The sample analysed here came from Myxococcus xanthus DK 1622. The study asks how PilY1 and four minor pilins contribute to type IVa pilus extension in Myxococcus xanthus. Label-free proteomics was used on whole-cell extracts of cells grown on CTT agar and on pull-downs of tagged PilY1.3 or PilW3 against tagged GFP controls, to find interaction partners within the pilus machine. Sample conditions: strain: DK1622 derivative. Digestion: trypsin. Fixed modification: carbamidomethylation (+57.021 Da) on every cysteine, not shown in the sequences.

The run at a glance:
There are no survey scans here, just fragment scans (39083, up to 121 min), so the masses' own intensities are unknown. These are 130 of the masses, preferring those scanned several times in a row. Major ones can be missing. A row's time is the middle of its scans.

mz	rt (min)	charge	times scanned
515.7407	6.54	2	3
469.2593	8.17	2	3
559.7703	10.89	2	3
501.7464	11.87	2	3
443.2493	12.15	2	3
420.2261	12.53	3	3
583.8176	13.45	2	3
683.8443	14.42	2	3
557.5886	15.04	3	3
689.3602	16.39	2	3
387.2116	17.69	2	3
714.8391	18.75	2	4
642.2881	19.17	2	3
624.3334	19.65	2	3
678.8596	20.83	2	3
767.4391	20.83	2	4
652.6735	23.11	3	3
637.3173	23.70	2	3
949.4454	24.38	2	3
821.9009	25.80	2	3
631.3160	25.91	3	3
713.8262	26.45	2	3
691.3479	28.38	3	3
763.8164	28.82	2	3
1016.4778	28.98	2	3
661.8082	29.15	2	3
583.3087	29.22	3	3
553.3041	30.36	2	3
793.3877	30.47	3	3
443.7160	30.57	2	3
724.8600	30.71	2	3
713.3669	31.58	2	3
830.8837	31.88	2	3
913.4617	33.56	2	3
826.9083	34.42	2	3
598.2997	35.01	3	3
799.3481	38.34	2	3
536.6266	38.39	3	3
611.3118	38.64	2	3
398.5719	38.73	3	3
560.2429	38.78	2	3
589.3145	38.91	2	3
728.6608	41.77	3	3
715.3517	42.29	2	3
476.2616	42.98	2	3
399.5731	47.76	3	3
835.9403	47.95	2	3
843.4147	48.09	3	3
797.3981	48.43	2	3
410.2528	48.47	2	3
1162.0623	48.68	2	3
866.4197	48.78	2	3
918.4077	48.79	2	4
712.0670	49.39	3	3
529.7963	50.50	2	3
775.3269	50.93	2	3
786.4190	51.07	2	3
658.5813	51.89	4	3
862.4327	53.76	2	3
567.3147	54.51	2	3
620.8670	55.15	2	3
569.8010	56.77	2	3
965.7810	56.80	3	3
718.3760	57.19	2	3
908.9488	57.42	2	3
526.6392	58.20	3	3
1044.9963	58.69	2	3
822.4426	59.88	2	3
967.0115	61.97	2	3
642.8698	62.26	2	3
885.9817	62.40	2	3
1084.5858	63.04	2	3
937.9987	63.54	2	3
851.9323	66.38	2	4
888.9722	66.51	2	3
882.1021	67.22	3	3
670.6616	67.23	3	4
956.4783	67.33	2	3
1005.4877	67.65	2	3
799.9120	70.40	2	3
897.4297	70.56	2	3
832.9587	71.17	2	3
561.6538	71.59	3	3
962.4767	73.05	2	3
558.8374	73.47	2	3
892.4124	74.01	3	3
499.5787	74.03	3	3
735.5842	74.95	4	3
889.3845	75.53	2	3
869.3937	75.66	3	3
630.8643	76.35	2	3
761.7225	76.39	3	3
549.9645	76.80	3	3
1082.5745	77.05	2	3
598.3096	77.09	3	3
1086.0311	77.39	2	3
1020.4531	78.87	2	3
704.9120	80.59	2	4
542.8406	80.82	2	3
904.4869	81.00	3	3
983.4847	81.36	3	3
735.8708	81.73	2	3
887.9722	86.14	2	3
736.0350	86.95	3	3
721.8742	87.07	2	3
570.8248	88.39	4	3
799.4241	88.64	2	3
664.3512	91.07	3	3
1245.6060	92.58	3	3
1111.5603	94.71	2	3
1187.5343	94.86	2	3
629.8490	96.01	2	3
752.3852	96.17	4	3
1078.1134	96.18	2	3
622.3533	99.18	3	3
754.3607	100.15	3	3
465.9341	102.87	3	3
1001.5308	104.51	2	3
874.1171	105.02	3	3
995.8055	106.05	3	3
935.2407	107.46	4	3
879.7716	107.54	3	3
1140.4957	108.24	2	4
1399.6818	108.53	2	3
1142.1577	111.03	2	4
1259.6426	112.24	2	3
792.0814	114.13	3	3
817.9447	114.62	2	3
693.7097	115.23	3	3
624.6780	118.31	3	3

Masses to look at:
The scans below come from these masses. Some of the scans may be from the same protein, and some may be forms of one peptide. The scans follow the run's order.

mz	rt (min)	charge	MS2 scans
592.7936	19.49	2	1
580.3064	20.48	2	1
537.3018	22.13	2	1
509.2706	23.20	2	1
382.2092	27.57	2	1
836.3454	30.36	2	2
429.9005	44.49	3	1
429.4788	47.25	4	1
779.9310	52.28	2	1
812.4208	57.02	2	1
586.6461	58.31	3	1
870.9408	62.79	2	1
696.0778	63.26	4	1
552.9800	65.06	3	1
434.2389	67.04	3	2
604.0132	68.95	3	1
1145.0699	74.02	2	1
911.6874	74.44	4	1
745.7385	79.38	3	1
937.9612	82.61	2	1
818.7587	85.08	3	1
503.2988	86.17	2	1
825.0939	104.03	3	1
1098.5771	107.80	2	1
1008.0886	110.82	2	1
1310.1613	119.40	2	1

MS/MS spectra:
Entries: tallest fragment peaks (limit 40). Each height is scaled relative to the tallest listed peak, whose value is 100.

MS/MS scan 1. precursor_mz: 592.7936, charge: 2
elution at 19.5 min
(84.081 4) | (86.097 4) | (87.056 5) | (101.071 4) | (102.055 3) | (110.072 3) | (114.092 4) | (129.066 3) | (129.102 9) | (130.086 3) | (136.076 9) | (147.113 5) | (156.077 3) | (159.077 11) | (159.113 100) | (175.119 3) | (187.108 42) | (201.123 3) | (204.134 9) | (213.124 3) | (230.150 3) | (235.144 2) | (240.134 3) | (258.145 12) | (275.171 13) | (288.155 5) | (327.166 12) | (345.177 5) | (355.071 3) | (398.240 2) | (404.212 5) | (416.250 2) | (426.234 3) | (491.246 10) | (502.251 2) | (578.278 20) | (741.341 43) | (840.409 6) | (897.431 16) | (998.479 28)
Putative IDs:
1) SVTGVYSSEAGK - confident
Peak labels:
147.113	y1
204.134	y2
275.171	y3
404.212	y4
491.246	y5
578.278	y6
741.341	y7
840.409	y8
897.431	y9
998.479	y10
187.108	b2
288.155	b3
345.177	b4
129.102	y1-H2O
130.086	y1-NH3
258.145	y3-NH3
327.166	b4-H2O
426.234	b5-H2O
159.113	a2
101.071	int AG-CO
129.066	int AG
159.077	int TG
201.123	int VT
84.081	Imm-K-NH3
102.055	Imm-E
136.076	Imm-Y

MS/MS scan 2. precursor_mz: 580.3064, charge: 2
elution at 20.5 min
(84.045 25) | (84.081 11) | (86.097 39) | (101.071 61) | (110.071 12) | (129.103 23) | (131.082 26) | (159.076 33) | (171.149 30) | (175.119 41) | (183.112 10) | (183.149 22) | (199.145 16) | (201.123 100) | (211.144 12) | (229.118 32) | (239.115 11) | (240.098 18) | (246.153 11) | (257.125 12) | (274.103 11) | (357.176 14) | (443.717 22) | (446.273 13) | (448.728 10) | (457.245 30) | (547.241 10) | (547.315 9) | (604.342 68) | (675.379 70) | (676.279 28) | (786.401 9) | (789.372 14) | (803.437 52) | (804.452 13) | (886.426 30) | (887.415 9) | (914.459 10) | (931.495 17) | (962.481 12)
Putative IDs:
1) DLQQAGTTVAR - confident
Peak labels:
175.119	y1
246.153	y2
446.273	y4
547.315	y5
604.342	y6
675.379	y7
803.437	y8
931.495	y9
229.118	b2
357.176	b3
914.459	b9
457.245	y9-H2O 2+
201.123	a2
131.082	int GT-CO
159.076	int GT
257.125	int QQ
84.045	Imm-Q-NH3
86.097	Imm-L/I
101.071	Imm-Q

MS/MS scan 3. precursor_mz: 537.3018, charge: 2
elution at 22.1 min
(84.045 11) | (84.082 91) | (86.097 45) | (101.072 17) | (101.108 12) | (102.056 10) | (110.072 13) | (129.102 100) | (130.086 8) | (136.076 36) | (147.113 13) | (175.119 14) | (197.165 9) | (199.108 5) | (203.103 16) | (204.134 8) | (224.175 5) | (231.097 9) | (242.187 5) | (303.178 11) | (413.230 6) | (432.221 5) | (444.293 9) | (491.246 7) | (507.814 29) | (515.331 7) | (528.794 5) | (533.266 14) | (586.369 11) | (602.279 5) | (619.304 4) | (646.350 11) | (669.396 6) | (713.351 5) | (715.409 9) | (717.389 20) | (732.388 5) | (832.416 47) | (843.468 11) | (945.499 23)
Putative IDs:
1) KLDALTEAGR - confident
Peak labels:
175.119	y1
303.178	y3
432.221	y4
533.266	y5
646.350	y6
717.389	y7
832.416	y8
945.499	y9
242.187	b2
224.175	b2-H2O
101.108	a1
528.794	precursor-NH3 2+
84.045	Imm-E-H2O
84.082	Imm-K-NH3
86.097	Imm-L/I
102.056	Imm-E

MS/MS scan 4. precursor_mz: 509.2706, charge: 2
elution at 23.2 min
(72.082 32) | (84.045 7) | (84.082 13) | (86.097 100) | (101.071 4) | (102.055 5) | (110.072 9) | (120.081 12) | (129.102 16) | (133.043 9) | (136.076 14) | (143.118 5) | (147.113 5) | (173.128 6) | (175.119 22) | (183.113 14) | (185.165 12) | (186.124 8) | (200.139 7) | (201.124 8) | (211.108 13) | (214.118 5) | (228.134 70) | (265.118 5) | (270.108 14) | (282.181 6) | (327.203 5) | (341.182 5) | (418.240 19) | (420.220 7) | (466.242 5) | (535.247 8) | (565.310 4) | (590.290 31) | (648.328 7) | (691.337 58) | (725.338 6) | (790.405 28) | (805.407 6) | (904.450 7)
Putative IDs:
1) LNVTGDSVGR - confident
Peak labels:
175.119	y1
418.240	y4
590.290	y6
691.337	y7
790.405	y8
904.450	y9
228.134	b2
327.203	b3
211.108	b2-NH3
200.139	a2
173.128	int VT-CO
183.113	int VT-H2O
186.124	int NV-CO
201.124	int VT
214.118	int NV
72.082	Imm-V
86.097	Imm-L/I

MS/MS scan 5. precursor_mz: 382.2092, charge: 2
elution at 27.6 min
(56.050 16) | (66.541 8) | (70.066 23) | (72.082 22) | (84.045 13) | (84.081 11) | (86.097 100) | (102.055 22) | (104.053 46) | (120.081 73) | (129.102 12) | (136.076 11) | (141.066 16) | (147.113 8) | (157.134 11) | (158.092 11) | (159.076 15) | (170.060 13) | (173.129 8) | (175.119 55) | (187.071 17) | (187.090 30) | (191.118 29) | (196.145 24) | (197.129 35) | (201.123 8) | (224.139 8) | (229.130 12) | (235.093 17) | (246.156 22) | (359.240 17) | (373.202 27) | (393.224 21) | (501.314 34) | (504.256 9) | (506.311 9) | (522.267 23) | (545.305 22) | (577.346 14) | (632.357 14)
Putative IDs:
1) ADAFLAR - confident
Peak labels:
175.119	y1
246.156	y2
359.240	y3
506.311	y4
577.346	y5
187.071	b2
158.092	y1-NH3
229.130	y2-NH3
159.076	a2
373.202	precursor-H2O 2+
86.097	Imm-L/I
120.081	Imm-F

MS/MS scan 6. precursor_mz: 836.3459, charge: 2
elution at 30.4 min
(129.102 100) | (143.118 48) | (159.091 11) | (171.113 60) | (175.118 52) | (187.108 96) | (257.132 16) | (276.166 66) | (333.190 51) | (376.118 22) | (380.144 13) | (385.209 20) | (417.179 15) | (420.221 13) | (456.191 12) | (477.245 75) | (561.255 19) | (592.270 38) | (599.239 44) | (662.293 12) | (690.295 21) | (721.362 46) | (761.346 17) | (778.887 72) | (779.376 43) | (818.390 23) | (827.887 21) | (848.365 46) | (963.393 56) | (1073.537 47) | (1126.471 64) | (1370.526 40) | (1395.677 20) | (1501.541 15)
Putative IDs:
1) AVMDEYDSAEGEEAR - confident
Peak labels:
175.118	y1
561.255	y5
690.295	y6
761.346	y7
848.365	y8
963.393	y9
1126.471	y10
1370.526	y12
171.113	b2
417.179	b4
143.118	a2
376.118	int MDE

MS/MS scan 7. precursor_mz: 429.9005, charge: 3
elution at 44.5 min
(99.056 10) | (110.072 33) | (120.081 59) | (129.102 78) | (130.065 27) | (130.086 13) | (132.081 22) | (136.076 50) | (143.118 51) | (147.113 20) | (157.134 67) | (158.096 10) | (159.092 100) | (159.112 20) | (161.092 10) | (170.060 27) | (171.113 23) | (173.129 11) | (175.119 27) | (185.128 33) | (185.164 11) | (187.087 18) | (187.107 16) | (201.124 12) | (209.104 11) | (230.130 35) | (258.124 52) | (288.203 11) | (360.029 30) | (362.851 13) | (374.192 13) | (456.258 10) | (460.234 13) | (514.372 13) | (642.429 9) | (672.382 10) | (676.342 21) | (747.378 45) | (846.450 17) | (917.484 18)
Putative IDs:
1) LAWAVAGYHATK - confident
Peak labels:
147.113	y1
456.258	y4
676.342	y6
747.378	y7
374.192	y7 2+
846.450	y8
917.484	y9
185.128	b2
129.102	y1-H2O
130.086	y1-NH3
157.134	a2
143.118	int AV-CO
171.113	int AV
209.104	int HA
230.130	int AW-CO
258.124	int AW
110.072	Imm-H
136.076	Imm-Y
159.092	Imm-W

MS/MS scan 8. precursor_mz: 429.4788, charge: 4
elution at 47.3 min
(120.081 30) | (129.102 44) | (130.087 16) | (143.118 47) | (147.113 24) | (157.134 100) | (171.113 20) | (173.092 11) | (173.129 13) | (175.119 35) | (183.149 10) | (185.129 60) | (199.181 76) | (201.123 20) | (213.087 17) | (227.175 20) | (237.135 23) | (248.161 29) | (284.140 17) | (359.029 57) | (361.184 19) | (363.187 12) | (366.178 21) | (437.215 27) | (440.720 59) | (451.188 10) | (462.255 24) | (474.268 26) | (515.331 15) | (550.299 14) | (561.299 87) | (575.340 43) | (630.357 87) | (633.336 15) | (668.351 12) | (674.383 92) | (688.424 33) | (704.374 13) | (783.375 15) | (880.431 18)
Putative IDs:
1) VHEALTALPDTHPWK - confident
Peak labels:
147.113	y1
668.351	y5
783.375	y6
880.431	y7
440.720	y7 2+
237.135	b2
366.178	b3
437.215	b4
550.299	b5
129.102	y1-H2O
130.087	y1-NH3
633.336	b6-H2O
704.374	b7-H2O
Likely co-fragmented peptide: ALLSLADR/2 at m/z 429.76, with y1 175.119, b2 185.129, y3 361.184, y4 474.268, y5 561.299, y6 674.383

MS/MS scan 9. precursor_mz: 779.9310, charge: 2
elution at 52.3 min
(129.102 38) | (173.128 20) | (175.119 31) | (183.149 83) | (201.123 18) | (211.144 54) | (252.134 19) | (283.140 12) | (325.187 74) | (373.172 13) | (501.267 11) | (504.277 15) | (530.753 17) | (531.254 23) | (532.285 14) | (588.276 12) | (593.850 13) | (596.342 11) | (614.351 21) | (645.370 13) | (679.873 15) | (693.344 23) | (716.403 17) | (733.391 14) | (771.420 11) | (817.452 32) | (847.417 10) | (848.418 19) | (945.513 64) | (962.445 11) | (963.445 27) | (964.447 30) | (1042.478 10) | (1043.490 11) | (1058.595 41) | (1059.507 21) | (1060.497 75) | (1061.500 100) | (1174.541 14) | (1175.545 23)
Putative IDs:
1) SLGDKIQTALAQTGR - confident
Peak labels:
175.119	y1
532.285	y5
645.370	y6
716.403	y7
817.452	y8
945.513	y9
1058.595	y10
593.850	y11 2+
679.873	y13 2+
201.123	b2
373.172	b4
501.267	b5
614.351	b6
596.342	b6-H2O
173.128	a2
771.420	precursor-NH3 2+

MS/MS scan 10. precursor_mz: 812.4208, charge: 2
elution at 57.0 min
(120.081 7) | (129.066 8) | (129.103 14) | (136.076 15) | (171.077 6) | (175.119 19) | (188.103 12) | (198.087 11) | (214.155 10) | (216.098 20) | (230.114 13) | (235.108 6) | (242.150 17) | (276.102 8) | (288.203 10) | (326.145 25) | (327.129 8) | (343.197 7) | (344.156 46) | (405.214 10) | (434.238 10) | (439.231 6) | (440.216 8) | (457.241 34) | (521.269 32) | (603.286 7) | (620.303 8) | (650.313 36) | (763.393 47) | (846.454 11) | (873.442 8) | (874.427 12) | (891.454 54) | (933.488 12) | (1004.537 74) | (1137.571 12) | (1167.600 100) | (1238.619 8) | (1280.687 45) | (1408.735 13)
Putative IDs:
1) NTQLYLQLESGTTR - confident
Peak labels:
175.119	y1
434.238	y4
521.269	y5
650.313	y6
763.393	y7
891.454	y8
1004.537	y9
1167.600	y10
1280.687	y11
1408.735	y12
216.098	b2
344.156	b3
457.241	b4
620.303	b5
873.442	y8-H2O
874.427	y8-NH3
198.087	b2-H2O
326.145	b3-H2O
327.129	b3-NH3
439.231	b4-H2O
440.216	b4-NH3
188.103	a2
214.155	int QL-CO
230.114	int TQ
242.150	int QL
343.197	int TQL
405.214	int QLY
136.076	Imm-Y
Likely co-fragmented peptide: VDTATGFSPVGTVSMR/2 at m/z 812.90, with y8 846.454, y9 933.488, y11 1137.571, y12 1238.619

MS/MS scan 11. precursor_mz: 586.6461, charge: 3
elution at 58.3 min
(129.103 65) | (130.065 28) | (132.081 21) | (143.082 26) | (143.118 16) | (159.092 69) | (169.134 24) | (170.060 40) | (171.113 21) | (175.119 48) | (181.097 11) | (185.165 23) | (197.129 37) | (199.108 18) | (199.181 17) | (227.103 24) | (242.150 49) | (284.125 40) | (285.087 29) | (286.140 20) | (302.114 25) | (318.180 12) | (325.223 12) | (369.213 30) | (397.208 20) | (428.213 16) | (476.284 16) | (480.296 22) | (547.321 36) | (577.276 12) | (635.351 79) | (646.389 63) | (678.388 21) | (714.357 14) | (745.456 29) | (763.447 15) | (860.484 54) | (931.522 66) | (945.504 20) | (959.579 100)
Putative IDs:
1) WDTPEGIPVKPVYTR - probable
Peak labels:
175.119	y1
635.351	y5
318.180	y5 2+
763.447	y6
678.388	y12 2+
302.114	b2
284.125	int PEG
325.223	int PVK
397.208	int PEGI
159.092	Imm-W

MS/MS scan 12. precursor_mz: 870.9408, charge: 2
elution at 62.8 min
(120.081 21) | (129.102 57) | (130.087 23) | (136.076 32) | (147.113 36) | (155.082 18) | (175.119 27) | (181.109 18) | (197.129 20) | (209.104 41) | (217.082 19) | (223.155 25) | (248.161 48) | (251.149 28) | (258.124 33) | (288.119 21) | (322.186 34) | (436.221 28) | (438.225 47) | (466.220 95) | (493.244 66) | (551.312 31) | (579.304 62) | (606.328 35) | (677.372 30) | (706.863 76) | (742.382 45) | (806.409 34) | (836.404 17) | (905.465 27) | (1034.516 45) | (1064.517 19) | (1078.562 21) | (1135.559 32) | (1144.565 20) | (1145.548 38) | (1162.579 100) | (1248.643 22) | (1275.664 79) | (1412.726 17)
Putative IDs:
1) AWAHIQEVEALGGMTK - confident
Peak labels:
147.113	y1
248.161	y2
436.221	y4
493.244	y5
606.328	y6
677.372	y7
806.409	y8
1034.516	y10
1162.579	y11
1275.664	y12
1412.726	y13
706.863	y13 2+
742.382	y14 2+
258.124	b2
466.220	b4
579.304	b5
836.404	b7
1064.517	b9
1135.559	b10
1248.643	b11
129.102	y1-H2O
130.087	y1-NH3
1144.565	y11-H2O
1145.548	y11-NH3
438.225	a4
551.312	a5
181.109	int AH-CO
209.104	int AH
223.155	int HI-CO
251.149	int HI
322.186	int AHI

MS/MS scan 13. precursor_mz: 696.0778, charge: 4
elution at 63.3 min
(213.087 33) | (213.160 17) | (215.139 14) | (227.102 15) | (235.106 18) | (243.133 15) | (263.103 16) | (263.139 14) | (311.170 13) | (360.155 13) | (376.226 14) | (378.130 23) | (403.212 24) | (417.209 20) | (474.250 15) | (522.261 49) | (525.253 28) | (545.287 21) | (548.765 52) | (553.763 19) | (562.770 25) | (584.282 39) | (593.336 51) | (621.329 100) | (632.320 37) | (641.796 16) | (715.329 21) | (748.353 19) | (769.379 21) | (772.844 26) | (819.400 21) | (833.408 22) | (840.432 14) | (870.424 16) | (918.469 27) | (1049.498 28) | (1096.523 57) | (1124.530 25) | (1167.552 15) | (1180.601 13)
Putative IDs:
1) MRPHVPDFSGIDFDAPETHSAAPMR - confident
Peak labels:
403.212	y3
474.250	y4
545.287	y5
632.320	y6
769.379	y7
870.424	y8
1096.523	y10
548.765	y10 2+
1167.552	y11
584.282	y11 2+
641.796	y12 2+
715.329	y13 2+
772.844	y14 2+
522.261	b4
621.329	b5
311.170	b5 2+
833.408	b7
417.209	b7 2+
1124.530	b10
562.770	b10 2+
1049.498	b9-H2O
525.253	b9-H2O 2+
553.763	b10-H2O 2+
593.336	a5
213.087	int PD
227.102	int PE
235.106	int FS
263.103	int DF
360.155	int PDF
378.130	int DFD

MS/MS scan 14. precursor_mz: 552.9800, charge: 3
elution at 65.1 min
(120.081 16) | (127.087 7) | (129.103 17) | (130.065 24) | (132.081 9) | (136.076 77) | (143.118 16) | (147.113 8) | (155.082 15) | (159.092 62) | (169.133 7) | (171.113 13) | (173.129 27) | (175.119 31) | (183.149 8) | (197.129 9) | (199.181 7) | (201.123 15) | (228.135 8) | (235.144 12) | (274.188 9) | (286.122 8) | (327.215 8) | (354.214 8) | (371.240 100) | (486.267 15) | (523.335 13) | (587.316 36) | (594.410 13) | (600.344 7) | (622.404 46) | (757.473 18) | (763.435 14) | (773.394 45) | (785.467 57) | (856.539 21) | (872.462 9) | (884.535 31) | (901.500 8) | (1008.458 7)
Putative IDs:
1) AVRPVVYVWTDPVR - confident
Peak labels:
175.119	y1
274.188	y2
371.240	y3
486.267	y4
587.316	y5
773.394	y6
872.462	y7
171.113	b2
327.215	b3
523.335	b5
622.404	b6
785.467	b7
884.535	b8
354.214	y3-NH3
143.118	a2
594.410	a6
757.473	a7
856.539	a8
169.133	int PV-CO
197.129	int PV
136.076	Imm-Y
159.092	Imm-W

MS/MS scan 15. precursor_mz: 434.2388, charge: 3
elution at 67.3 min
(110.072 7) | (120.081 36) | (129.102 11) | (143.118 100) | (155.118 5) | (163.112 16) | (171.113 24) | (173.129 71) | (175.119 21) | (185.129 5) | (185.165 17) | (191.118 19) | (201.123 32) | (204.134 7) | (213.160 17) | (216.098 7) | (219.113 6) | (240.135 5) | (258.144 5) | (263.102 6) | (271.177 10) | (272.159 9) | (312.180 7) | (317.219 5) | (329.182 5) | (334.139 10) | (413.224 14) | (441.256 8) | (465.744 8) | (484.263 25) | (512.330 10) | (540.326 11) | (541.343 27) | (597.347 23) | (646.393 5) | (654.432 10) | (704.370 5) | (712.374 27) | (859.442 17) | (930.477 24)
Putative IDs:
1) GLSIAFDLATHR - confident
Peak labels:
175.119	y1
312.180	y2
413.224	y3
484.263	y4
597.347	y5
712.374	y6
859.442	y7
930.477	y8
465.744	y8 2+
171.113	b2
258.144	b3
240.135	b3-H2O
143.118	a2
173.129	int LS-CO
185.129	int IA
191.118	int AF-CO
201.123	int LS
219.113	int AF
263.102	int FD
272.159	int SIA
334.139	int AFD
110.072	Imm-H
120.081	Imm-F

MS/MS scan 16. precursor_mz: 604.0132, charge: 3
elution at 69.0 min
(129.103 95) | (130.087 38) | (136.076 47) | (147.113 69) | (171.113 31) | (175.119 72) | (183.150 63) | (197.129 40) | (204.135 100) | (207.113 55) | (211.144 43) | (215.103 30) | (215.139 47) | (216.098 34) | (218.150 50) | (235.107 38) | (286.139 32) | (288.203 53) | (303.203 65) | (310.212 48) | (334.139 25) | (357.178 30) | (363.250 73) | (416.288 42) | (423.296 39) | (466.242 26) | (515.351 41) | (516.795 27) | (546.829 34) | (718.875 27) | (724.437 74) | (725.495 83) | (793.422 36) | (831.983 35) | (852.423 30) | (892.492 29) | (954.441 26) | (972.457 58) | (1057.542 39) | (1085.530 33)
Putative IDs:
1) FSQPRPDGSLPIVLVGK - confident
Peak labels:
147.113	y1
204.135	y2
303.203	y3
416.288	y4
515.351	y5
725.495	y7
363.250	y7 2+
724.437	y14 2+
831.983	y16 2+
235.107	b2
972.457	b9
1085.530	b10
129.103	y1-H2O
130.087	y1-NH3
954.441	b9-H2O
207.113	a2
1057.542	a10
183.150	int LP-CO
211.144	int LP
216.098	int SQ
310.212	int PIV
423.296	int LPIV
466.242	int PRPD

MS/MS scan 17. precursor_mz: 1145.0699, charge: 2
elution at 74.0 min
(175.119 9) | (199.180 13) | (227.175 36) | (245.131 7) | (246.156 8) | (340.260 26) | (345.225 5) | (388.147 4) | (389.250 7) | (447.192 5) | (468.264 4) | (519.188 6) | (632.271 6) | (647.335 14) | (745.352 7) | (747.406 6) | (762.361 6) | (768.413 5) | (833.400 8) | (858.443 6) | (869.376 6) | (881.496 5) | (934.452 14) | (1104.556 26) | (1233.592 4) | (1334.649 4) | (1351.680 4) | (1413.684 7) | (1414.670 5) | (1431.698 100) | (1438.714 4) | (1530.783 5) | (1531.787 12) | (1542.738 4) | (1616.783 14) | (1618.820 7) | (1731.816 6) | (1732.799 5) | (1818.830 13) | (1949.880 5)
Putative IDs:
1) LILMSDGQPTEGLTADEELTR - confident
Peak labels:
175.119	y1
389.250	y3
647.335	y5
762.361	y6
833.400	y7
934.452	y8
1104.556	y10
1233.592	y11
1334.649	y12
1431.698	y13
1616.783	y15
1731.816	y16
1818.830	y17
1949.880	y18
227.175	b2
340.260	b3
858.443	b8
1413.684	y13-H2O
1414.670	y13-NH3
1542.738	y14-NH3
1438.714	b14-H2O
199.180	a2
245.131	int LM
388.147	int SDGQ
447.192	int LMSD

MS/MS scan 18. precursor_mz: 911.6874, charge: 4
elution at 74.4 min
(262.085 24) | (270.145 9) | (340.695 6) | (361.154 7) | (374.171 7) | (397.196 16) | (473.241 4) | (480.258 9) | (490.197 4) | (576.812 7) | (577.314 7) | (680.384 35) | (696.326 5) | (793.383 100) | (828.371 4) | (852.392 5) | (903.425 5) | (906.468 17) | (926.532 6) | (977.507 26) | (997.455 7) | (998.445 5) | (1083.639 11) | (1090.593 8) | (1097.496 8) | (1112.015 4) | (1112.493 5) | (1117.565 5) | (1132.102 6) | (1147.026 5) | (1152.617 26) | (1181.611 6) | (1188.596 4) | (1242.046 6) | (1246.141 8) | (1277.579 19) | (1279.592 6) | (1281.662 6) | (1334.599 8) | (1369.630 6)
Putative IDs:
1) TCVEAMAATQGHTQSLHTNSLDEAIALPTDFSAR - probable
Peak labels:
480.258	y4
696.326	y6
793.383	y7
397.196	y7 2+
906.468	y8
977.507	y9
1090.593	y10
262.085	b2
361.154	b3
490.197	b4
1242.046	b23 2+
828.371	b23 3+
1277.579	b24 2+
1369.630	b26 2+
Likely co-fragmented peptide: FLRPGQGTLIPHKIEVCCVGVEPEFVPSIAHR/4 at m/z 911.48, with y6 680.384, b10 1083.639, y10 1152.617, y11 1281.662

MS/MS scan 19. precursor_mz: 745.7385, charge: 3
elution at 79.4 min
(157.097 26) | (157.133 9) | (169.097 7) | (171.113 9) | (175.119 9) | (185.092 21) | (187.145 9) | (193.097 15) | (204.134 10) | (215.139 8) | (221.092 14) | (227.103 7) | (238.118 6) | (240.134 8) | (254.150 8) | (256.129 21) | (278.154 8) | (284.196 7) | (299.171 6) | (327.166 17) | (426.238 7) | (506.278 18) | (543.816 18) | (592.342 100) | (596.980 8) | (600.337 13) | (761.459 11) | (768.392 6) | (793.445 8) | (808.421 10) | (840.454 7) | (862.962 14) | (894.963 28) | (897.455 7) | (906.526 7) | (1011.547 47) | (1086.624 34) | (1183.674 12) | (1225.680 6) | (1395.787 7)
Putative IDs:
1) SPAAVEWVGLTLPGEKPEAVGK - probable
Peak labels:
204.134	y2
600.337	y6
1011.547	y10
506.278	y10 2+
1225.680	y12
1395.787	y14
185.092	b2
256.129	b3
327.166	b4
426.238	b5
897.455	b9
840.454	y8-NH3
238.118	b3-H2O
157.097	a2
299.171	a4
240.134	int PAA

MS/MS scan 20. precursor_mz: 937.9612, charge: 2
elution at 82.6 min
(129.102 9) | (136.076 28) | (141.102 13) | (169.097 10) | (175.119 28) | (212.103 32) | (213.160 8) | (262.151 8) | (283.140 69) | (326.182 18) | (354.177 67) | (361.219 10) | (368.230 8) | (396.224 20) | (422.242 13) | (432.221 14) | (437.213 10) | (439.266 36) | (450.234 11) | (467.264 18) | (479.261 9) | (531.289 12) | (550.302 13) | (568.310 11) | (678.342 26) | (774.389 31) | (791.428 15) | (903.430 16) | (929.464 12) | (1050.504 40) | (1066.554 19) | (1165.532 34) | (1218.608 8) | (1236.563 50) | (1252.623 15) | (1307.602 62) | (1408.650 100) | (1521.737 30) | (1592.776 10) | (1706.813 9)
Putative IDs:
1) APNALTAADFEGWVQER - probable
Peak labels:
175.119	y1
432.221	y3
531.289	y4
774.389	y6
903.430	y7
1050.504	y8
1165.532	y9
1236.563	y10
1307.602	y11
1408.650	y12
1521.737	y13
1592.776	y14
1706.813	y15
169.097	b2
283.140	b3
354.177	b4
467.264	b5
568.310	b6
450.234	b5-NH3
550.302	b6-H2O
141.102	a2
326.182	a4
439.266	a5
212.103	int PN
396.224	int PNAL
Likely co-fragmented peptide: GAYDDTWQFITTDVSR/2 at m/z 937.93, with y2 262.151, y3 361.219, y6 678.342, y7 791.428, y9 1066.554

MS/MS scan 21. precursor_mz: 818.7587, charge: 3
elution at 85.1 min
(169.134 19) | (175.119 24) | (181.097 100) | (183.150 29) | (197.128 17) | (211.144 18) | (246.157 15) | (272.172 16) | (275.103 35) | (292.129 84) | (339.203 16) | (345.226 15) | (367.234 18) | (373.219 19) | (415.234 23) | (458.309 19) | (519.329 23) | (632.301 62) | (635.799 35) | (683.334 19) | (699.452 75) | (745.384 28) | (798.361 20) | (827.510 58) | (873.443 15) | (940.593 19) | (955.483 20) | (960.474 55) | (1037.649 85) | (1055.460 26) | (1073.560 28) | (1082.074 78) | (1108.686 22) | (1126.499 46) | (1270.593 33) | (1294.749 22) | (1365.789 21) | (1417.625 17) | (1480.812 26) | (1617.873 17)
Putative IDs:
1) YQPVFAMHDAGEAPLQGALLVAR - confident
Peak labels:
175.119	y1
246.157	y2
345.226	y3
458.309	y4
699.452	y7
827.510	y8
940.593	y9
1037.649	y10
519.329	y10 2+
1108.686	y11
1294.749	y13
1365.789	y14
1480.812	y15
1617.873	y16
1082.074	y21 2+
292.129	b2
1417.625	b13
1073.560	y21-NH3 2+
275.103	b2-NH3
169.134	int PV-CO
183.150	int PL-CO
197.128	int PV
211.144	int PL
339.203	int PLQ
415.234	int PVFA
683.334	int PVFAMH
Likely co-fragmented peptide: TTLREPDAAAEDLLSQLGSDTPR/3 at m/z 819.41, with y2 272.172, y3 373.219, y6 632.301, y7 745.384, y8 873.443, b9 955.483, y9 960.474, b12 1270.593

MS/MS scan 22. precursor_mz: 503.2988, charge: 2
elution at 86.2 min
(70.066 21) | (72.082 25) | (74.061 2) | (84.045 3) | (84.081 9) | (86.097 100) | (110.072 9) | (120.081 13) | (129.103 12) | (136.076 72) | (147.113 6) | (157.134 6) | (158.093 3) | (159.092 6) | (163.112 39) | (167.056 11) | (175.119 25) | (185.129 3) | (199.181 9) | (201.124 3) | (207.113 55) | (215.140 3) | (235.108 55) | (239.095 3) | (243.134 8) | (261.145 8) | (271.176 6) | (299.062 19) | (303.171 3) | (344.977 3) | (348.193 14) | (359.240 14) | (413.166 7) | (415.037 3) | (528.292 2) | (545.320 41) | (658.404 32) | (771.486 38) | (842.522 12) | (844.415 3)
Putative IDs:
1) YALLWALR - confident
Peak labels:
175.119	y1
359.240	y3
545.320	y4
658.404	y5
771.486	y6
842.522	y7
235.108	b2
348.193	b3
158.093	y1-NH3
271.176	y2-NH3
528.292	y4-NH3
207.113	a2
157.134	int AL-CO
185.129	int AL
86.097	Imm-L/I
136.076	Imm-Y
159.092	Imm-W

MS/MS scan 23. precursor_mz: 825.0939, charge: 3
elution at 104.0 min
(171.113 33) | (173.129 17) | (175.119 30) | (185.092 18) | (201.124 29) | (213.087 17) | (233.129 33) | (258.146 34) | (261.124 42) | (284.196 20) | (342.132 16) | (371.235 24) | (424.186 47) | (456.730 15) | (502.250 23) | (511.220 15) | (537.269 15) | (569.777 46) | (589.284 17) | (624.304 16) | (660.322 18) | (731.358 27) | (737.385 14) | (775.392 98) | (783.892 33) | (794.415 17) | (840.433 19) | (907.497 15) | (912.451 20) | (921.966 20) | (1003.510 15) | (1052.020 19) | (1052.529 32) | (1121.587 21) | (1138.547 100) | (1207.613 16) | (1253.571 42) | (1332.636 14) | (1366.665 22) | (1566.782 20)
Putative IDs:
1) IGISPYYLSLIDPEHPFCPVR - confident
Peak labels:
175.119	y1
775.392	y6
912.451	y7
456.730	y7 2+
1138.547	y9
569.777	y9 2+
1253.571	y10
1366.665	y11
1566.782	y13
783.892	y13 2+
840.433	y14 2+
921.966	y15 2+
171.113	b2
284.196	b3
794.415	b7
907.497	b8
1052.020	b18 2+
173.129	int IS-CO
185.092	int SP
201.124	int IS
213.087	int DP
233.129	int PY-CO
258.146	int GIS
261.124	int PY
342.132	int DPE
424.186	int PYY
511.220	int SPYY
537.269	int PYYL
624.304	int PYYLS
737.385	int PYYLSL
1052.529	b18 2+ 13C
Likely co-fragmented peptide: AMTPDSEIWLPDEFLAASPEEK/3 at m/z 826.06, with y4 502.250, y5 589.284, y6 660.322, y7 731.358, y12 1332.636

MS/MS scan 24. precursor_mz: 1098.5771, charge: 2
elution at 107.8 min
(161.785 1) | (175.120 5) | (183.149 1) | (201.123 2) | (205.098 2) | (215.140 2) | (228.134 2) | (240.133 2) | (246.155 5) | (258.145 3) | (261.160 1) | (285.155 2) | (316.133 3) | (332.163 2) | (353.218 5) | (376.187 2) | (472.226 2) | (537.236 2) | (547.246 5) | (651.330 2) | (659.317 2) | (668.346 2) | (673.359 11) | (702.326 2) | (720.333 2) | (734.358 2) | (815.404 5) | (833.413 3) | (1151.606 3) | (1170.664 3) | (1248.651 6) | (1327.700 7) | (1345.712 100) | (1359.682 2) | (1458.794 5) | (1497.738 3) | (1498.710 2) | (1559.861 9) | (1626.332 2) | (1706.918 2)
Putative IDs:
1) GVTMTFTLPPGTSLGEVLGYR - probable
Peak labels:
175.120	y1
1151.606	y11
1248.651	y12
1345.712	y13
673.359	y13 2+
1458.794	y14
1559.861	y15
1706.918	y16
258.145	b3
1327.700	y13-H2O
240.133	b3-H2O
472.226	b5-H2O
720.333	b7-H2O
833.413	b8-H2O
201.123	int VT
215.140	int TL
332.163	int VTM

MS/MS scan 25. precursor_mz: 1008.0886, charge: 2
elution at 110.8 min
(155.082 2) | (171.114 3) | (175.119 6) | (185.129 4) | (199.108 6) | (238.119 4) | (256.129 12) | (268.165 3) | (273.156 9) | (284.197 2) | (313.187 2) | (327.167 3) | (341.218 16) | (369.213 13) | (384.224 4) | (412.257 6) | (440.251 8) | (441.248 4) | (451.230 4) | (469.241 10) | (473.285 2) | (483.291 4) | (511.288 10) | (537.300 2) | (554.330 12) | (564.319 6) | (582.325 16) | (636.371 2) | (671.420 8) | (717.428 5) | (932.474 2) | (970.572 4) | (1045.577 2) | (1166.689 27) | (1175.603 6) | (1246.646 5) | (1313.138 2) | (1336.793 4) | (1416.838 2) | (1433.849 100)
Putative IDs:
1) AAAPTGIPGLPVALDVVALNR - probable
Peak labels:
175.119	y1
473.285	y4
671.420	y6
970.572	y9
1166.689	y11
1336.793	y13
1433.849	y14
717.428	y14 2+
469.241	b6
582.325	b7
451.230	b6-H2O
564.319	b7-H2O
441.248	a6
554.330	a7
155.082	int PG
171.114	int GI
185.129	int AL
199.108	int PT
238.119	int PTG-H2O
256.129	int PTG
268.165	int GIP
284.197	int VAL
327.167	int APTG
369.213	int PTGI

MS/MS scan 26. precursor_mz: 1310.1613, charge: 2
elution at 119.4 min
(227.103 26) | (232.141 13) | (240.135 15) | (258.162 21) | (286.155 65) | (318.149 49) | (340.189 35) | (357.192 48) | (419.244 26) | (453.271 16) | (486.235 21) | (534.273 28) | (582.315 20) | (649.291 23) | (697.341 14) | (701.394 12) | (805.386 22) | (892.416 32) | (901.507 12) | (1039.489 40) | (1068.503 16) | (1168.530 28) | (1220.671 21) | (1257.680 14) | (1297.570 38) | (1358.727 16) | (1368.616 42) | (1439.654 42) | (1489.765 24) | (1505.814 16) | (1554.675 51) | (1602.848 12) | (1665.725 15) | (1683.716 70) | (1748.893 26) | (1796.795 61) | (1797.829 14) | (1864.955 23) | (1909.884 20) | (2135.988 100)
Putative IDs:
1) GPGQQTSVDFLMTGDLASIIQEVGR - probable
Peak labels:
232.141	y2
701.394	y6
901.507	y8
1257.680	y12
1358.727	y13
1489.765	y14
1602.848	y15
1864.955	y17

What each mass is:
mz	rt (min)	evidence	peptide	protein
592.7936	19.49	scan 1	SVTGVYSSEAGK	mutB
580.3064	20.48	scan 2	DLQQAGTTVAR	von Willebrand factor type A domain protein (Q1D9B7)
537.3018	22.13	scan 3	KLDALTEAGR	mutB
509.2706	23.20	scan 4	LNVTGDSVGR	von Willebrand factor type A domain protein (Q1D9B7)
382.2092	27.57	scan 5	ADAFLAR	mutB
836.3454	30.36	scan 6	AVMDEYDSAEGEEAR	von Willebrand factor type A domain protein (Q1D9B7)
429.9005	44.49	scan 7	LAWAVAGYHATK	Glycosyl transferase, group 2 family protein (Q1DDY6)
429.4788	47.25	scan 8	VHEALTALPDTHPWK	PIG-L family deacetylase (Q1CZ50)
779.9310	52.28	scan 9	SLGDKIQTALAQTGR	Penicillin-binding protein activator LpoB (Q1D0K1)
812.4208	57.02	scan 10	NTQLYLQLESGTTR	mutB
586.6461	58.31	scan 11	WDTPEGIPVKPVYTR	mutB
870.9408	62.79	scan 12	AWAHIQEVEALGGMTK	mutB
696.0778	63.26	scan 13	MRPHVPDFSGIDFDAPETHSAAPMR	mutB
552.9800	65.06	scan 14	AVRPVVYVWTDPVR	PIG-L family deacetylase (Q1CZ50)
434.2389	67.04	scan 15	GLSIAFDLATHR	mutB
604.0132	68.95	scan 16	FSQPRPDGSLPIVLVGK	Penicillin-binding protein activator LpoB (Q1D0K1)
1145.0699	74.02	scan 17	LILMSDGQPTEGLTADEELTR	von Willebrand factor type A domain protein (Q1D9B7)
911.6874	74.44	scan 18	TCVEAMAATQGHTQSLHTNSLDEAIALPTDFSAR	mutB
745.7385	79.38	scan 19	SPAAVEWVGLTLPGEKPEAVGK	PIG-L family deacetylase (Q1CZ50)
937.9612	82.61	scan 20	APNALTAADFEGWVQER	PIG-L family deacetylase (Q1CZ50)
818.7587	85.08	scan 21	YQPVFAMHDAGEAPLQGALLVAR	PIG-L family deacetylase (Q1CZ50)
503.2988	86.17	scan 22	YALLWALR	Glycosyl transferase, group 2 family protein (Q1DDY6)
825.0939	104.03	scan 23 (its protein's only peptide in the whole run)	IGISPYYLSLIDPEHPFCPVR	kamA (rests on one peptide)
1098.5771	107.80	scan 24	GVTMTFTLPPGTSLGEVLGYR	von Willebrand factor type A domain protein (Q1D9B7)
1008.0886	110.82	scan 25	AAAPTGIPGLPVALDVVALNR	PIG-L family deacetylase (Q1CZ50)
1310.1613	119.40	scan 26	GPGQQTSVDFLMTGDLASIIQEVGR	Penicillin-binding protein activator LpoB (Q1D0K1)

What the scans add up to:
- Scans 1, 3, 5, 10, 11, 12, 13, 15 and 18: 9 peptides of methylmalonyl-CoA mutase (mutB, Q1DA39). These scans cover residues 1-25, 42-56, 116-127, 352-385, 389-402, 424-439, 515-524, 564-575 and 587-593 of its 730 residues.
- Scans 2, 4, 6, 17 and 24: 5 peptides of von Willebrand factor type A domain protein (MXAN_2537, Q1D9B7). These scans cover residues 195-215, 268-299, 326-335 and 440-454 of its 476 residues.
- Scans 7 and 22: 2 peptides of Glycosyl transferase, group 2 family protein (MXAN_0876, Q1DDY6). These scans cover residues 180-187 and 226-237 of its 274 residues.
- Scans 8, 14, 19, 20, 21 and 25: 6 peptides of PIG-L family deacetylase (MXAN_6192, Q1CZ50). These scans cover residues 344-358, 381-423, 494-507, 764-780 and 792-814 of its 848 residues.
- Scans 9, 16 and 26: 3 peptides of Penicillin-binding protein activator LpoB (MXAN_5684, Q1D0K1). These scans cover residues 65-81, 94-108 and 139-163 of its 202 residues.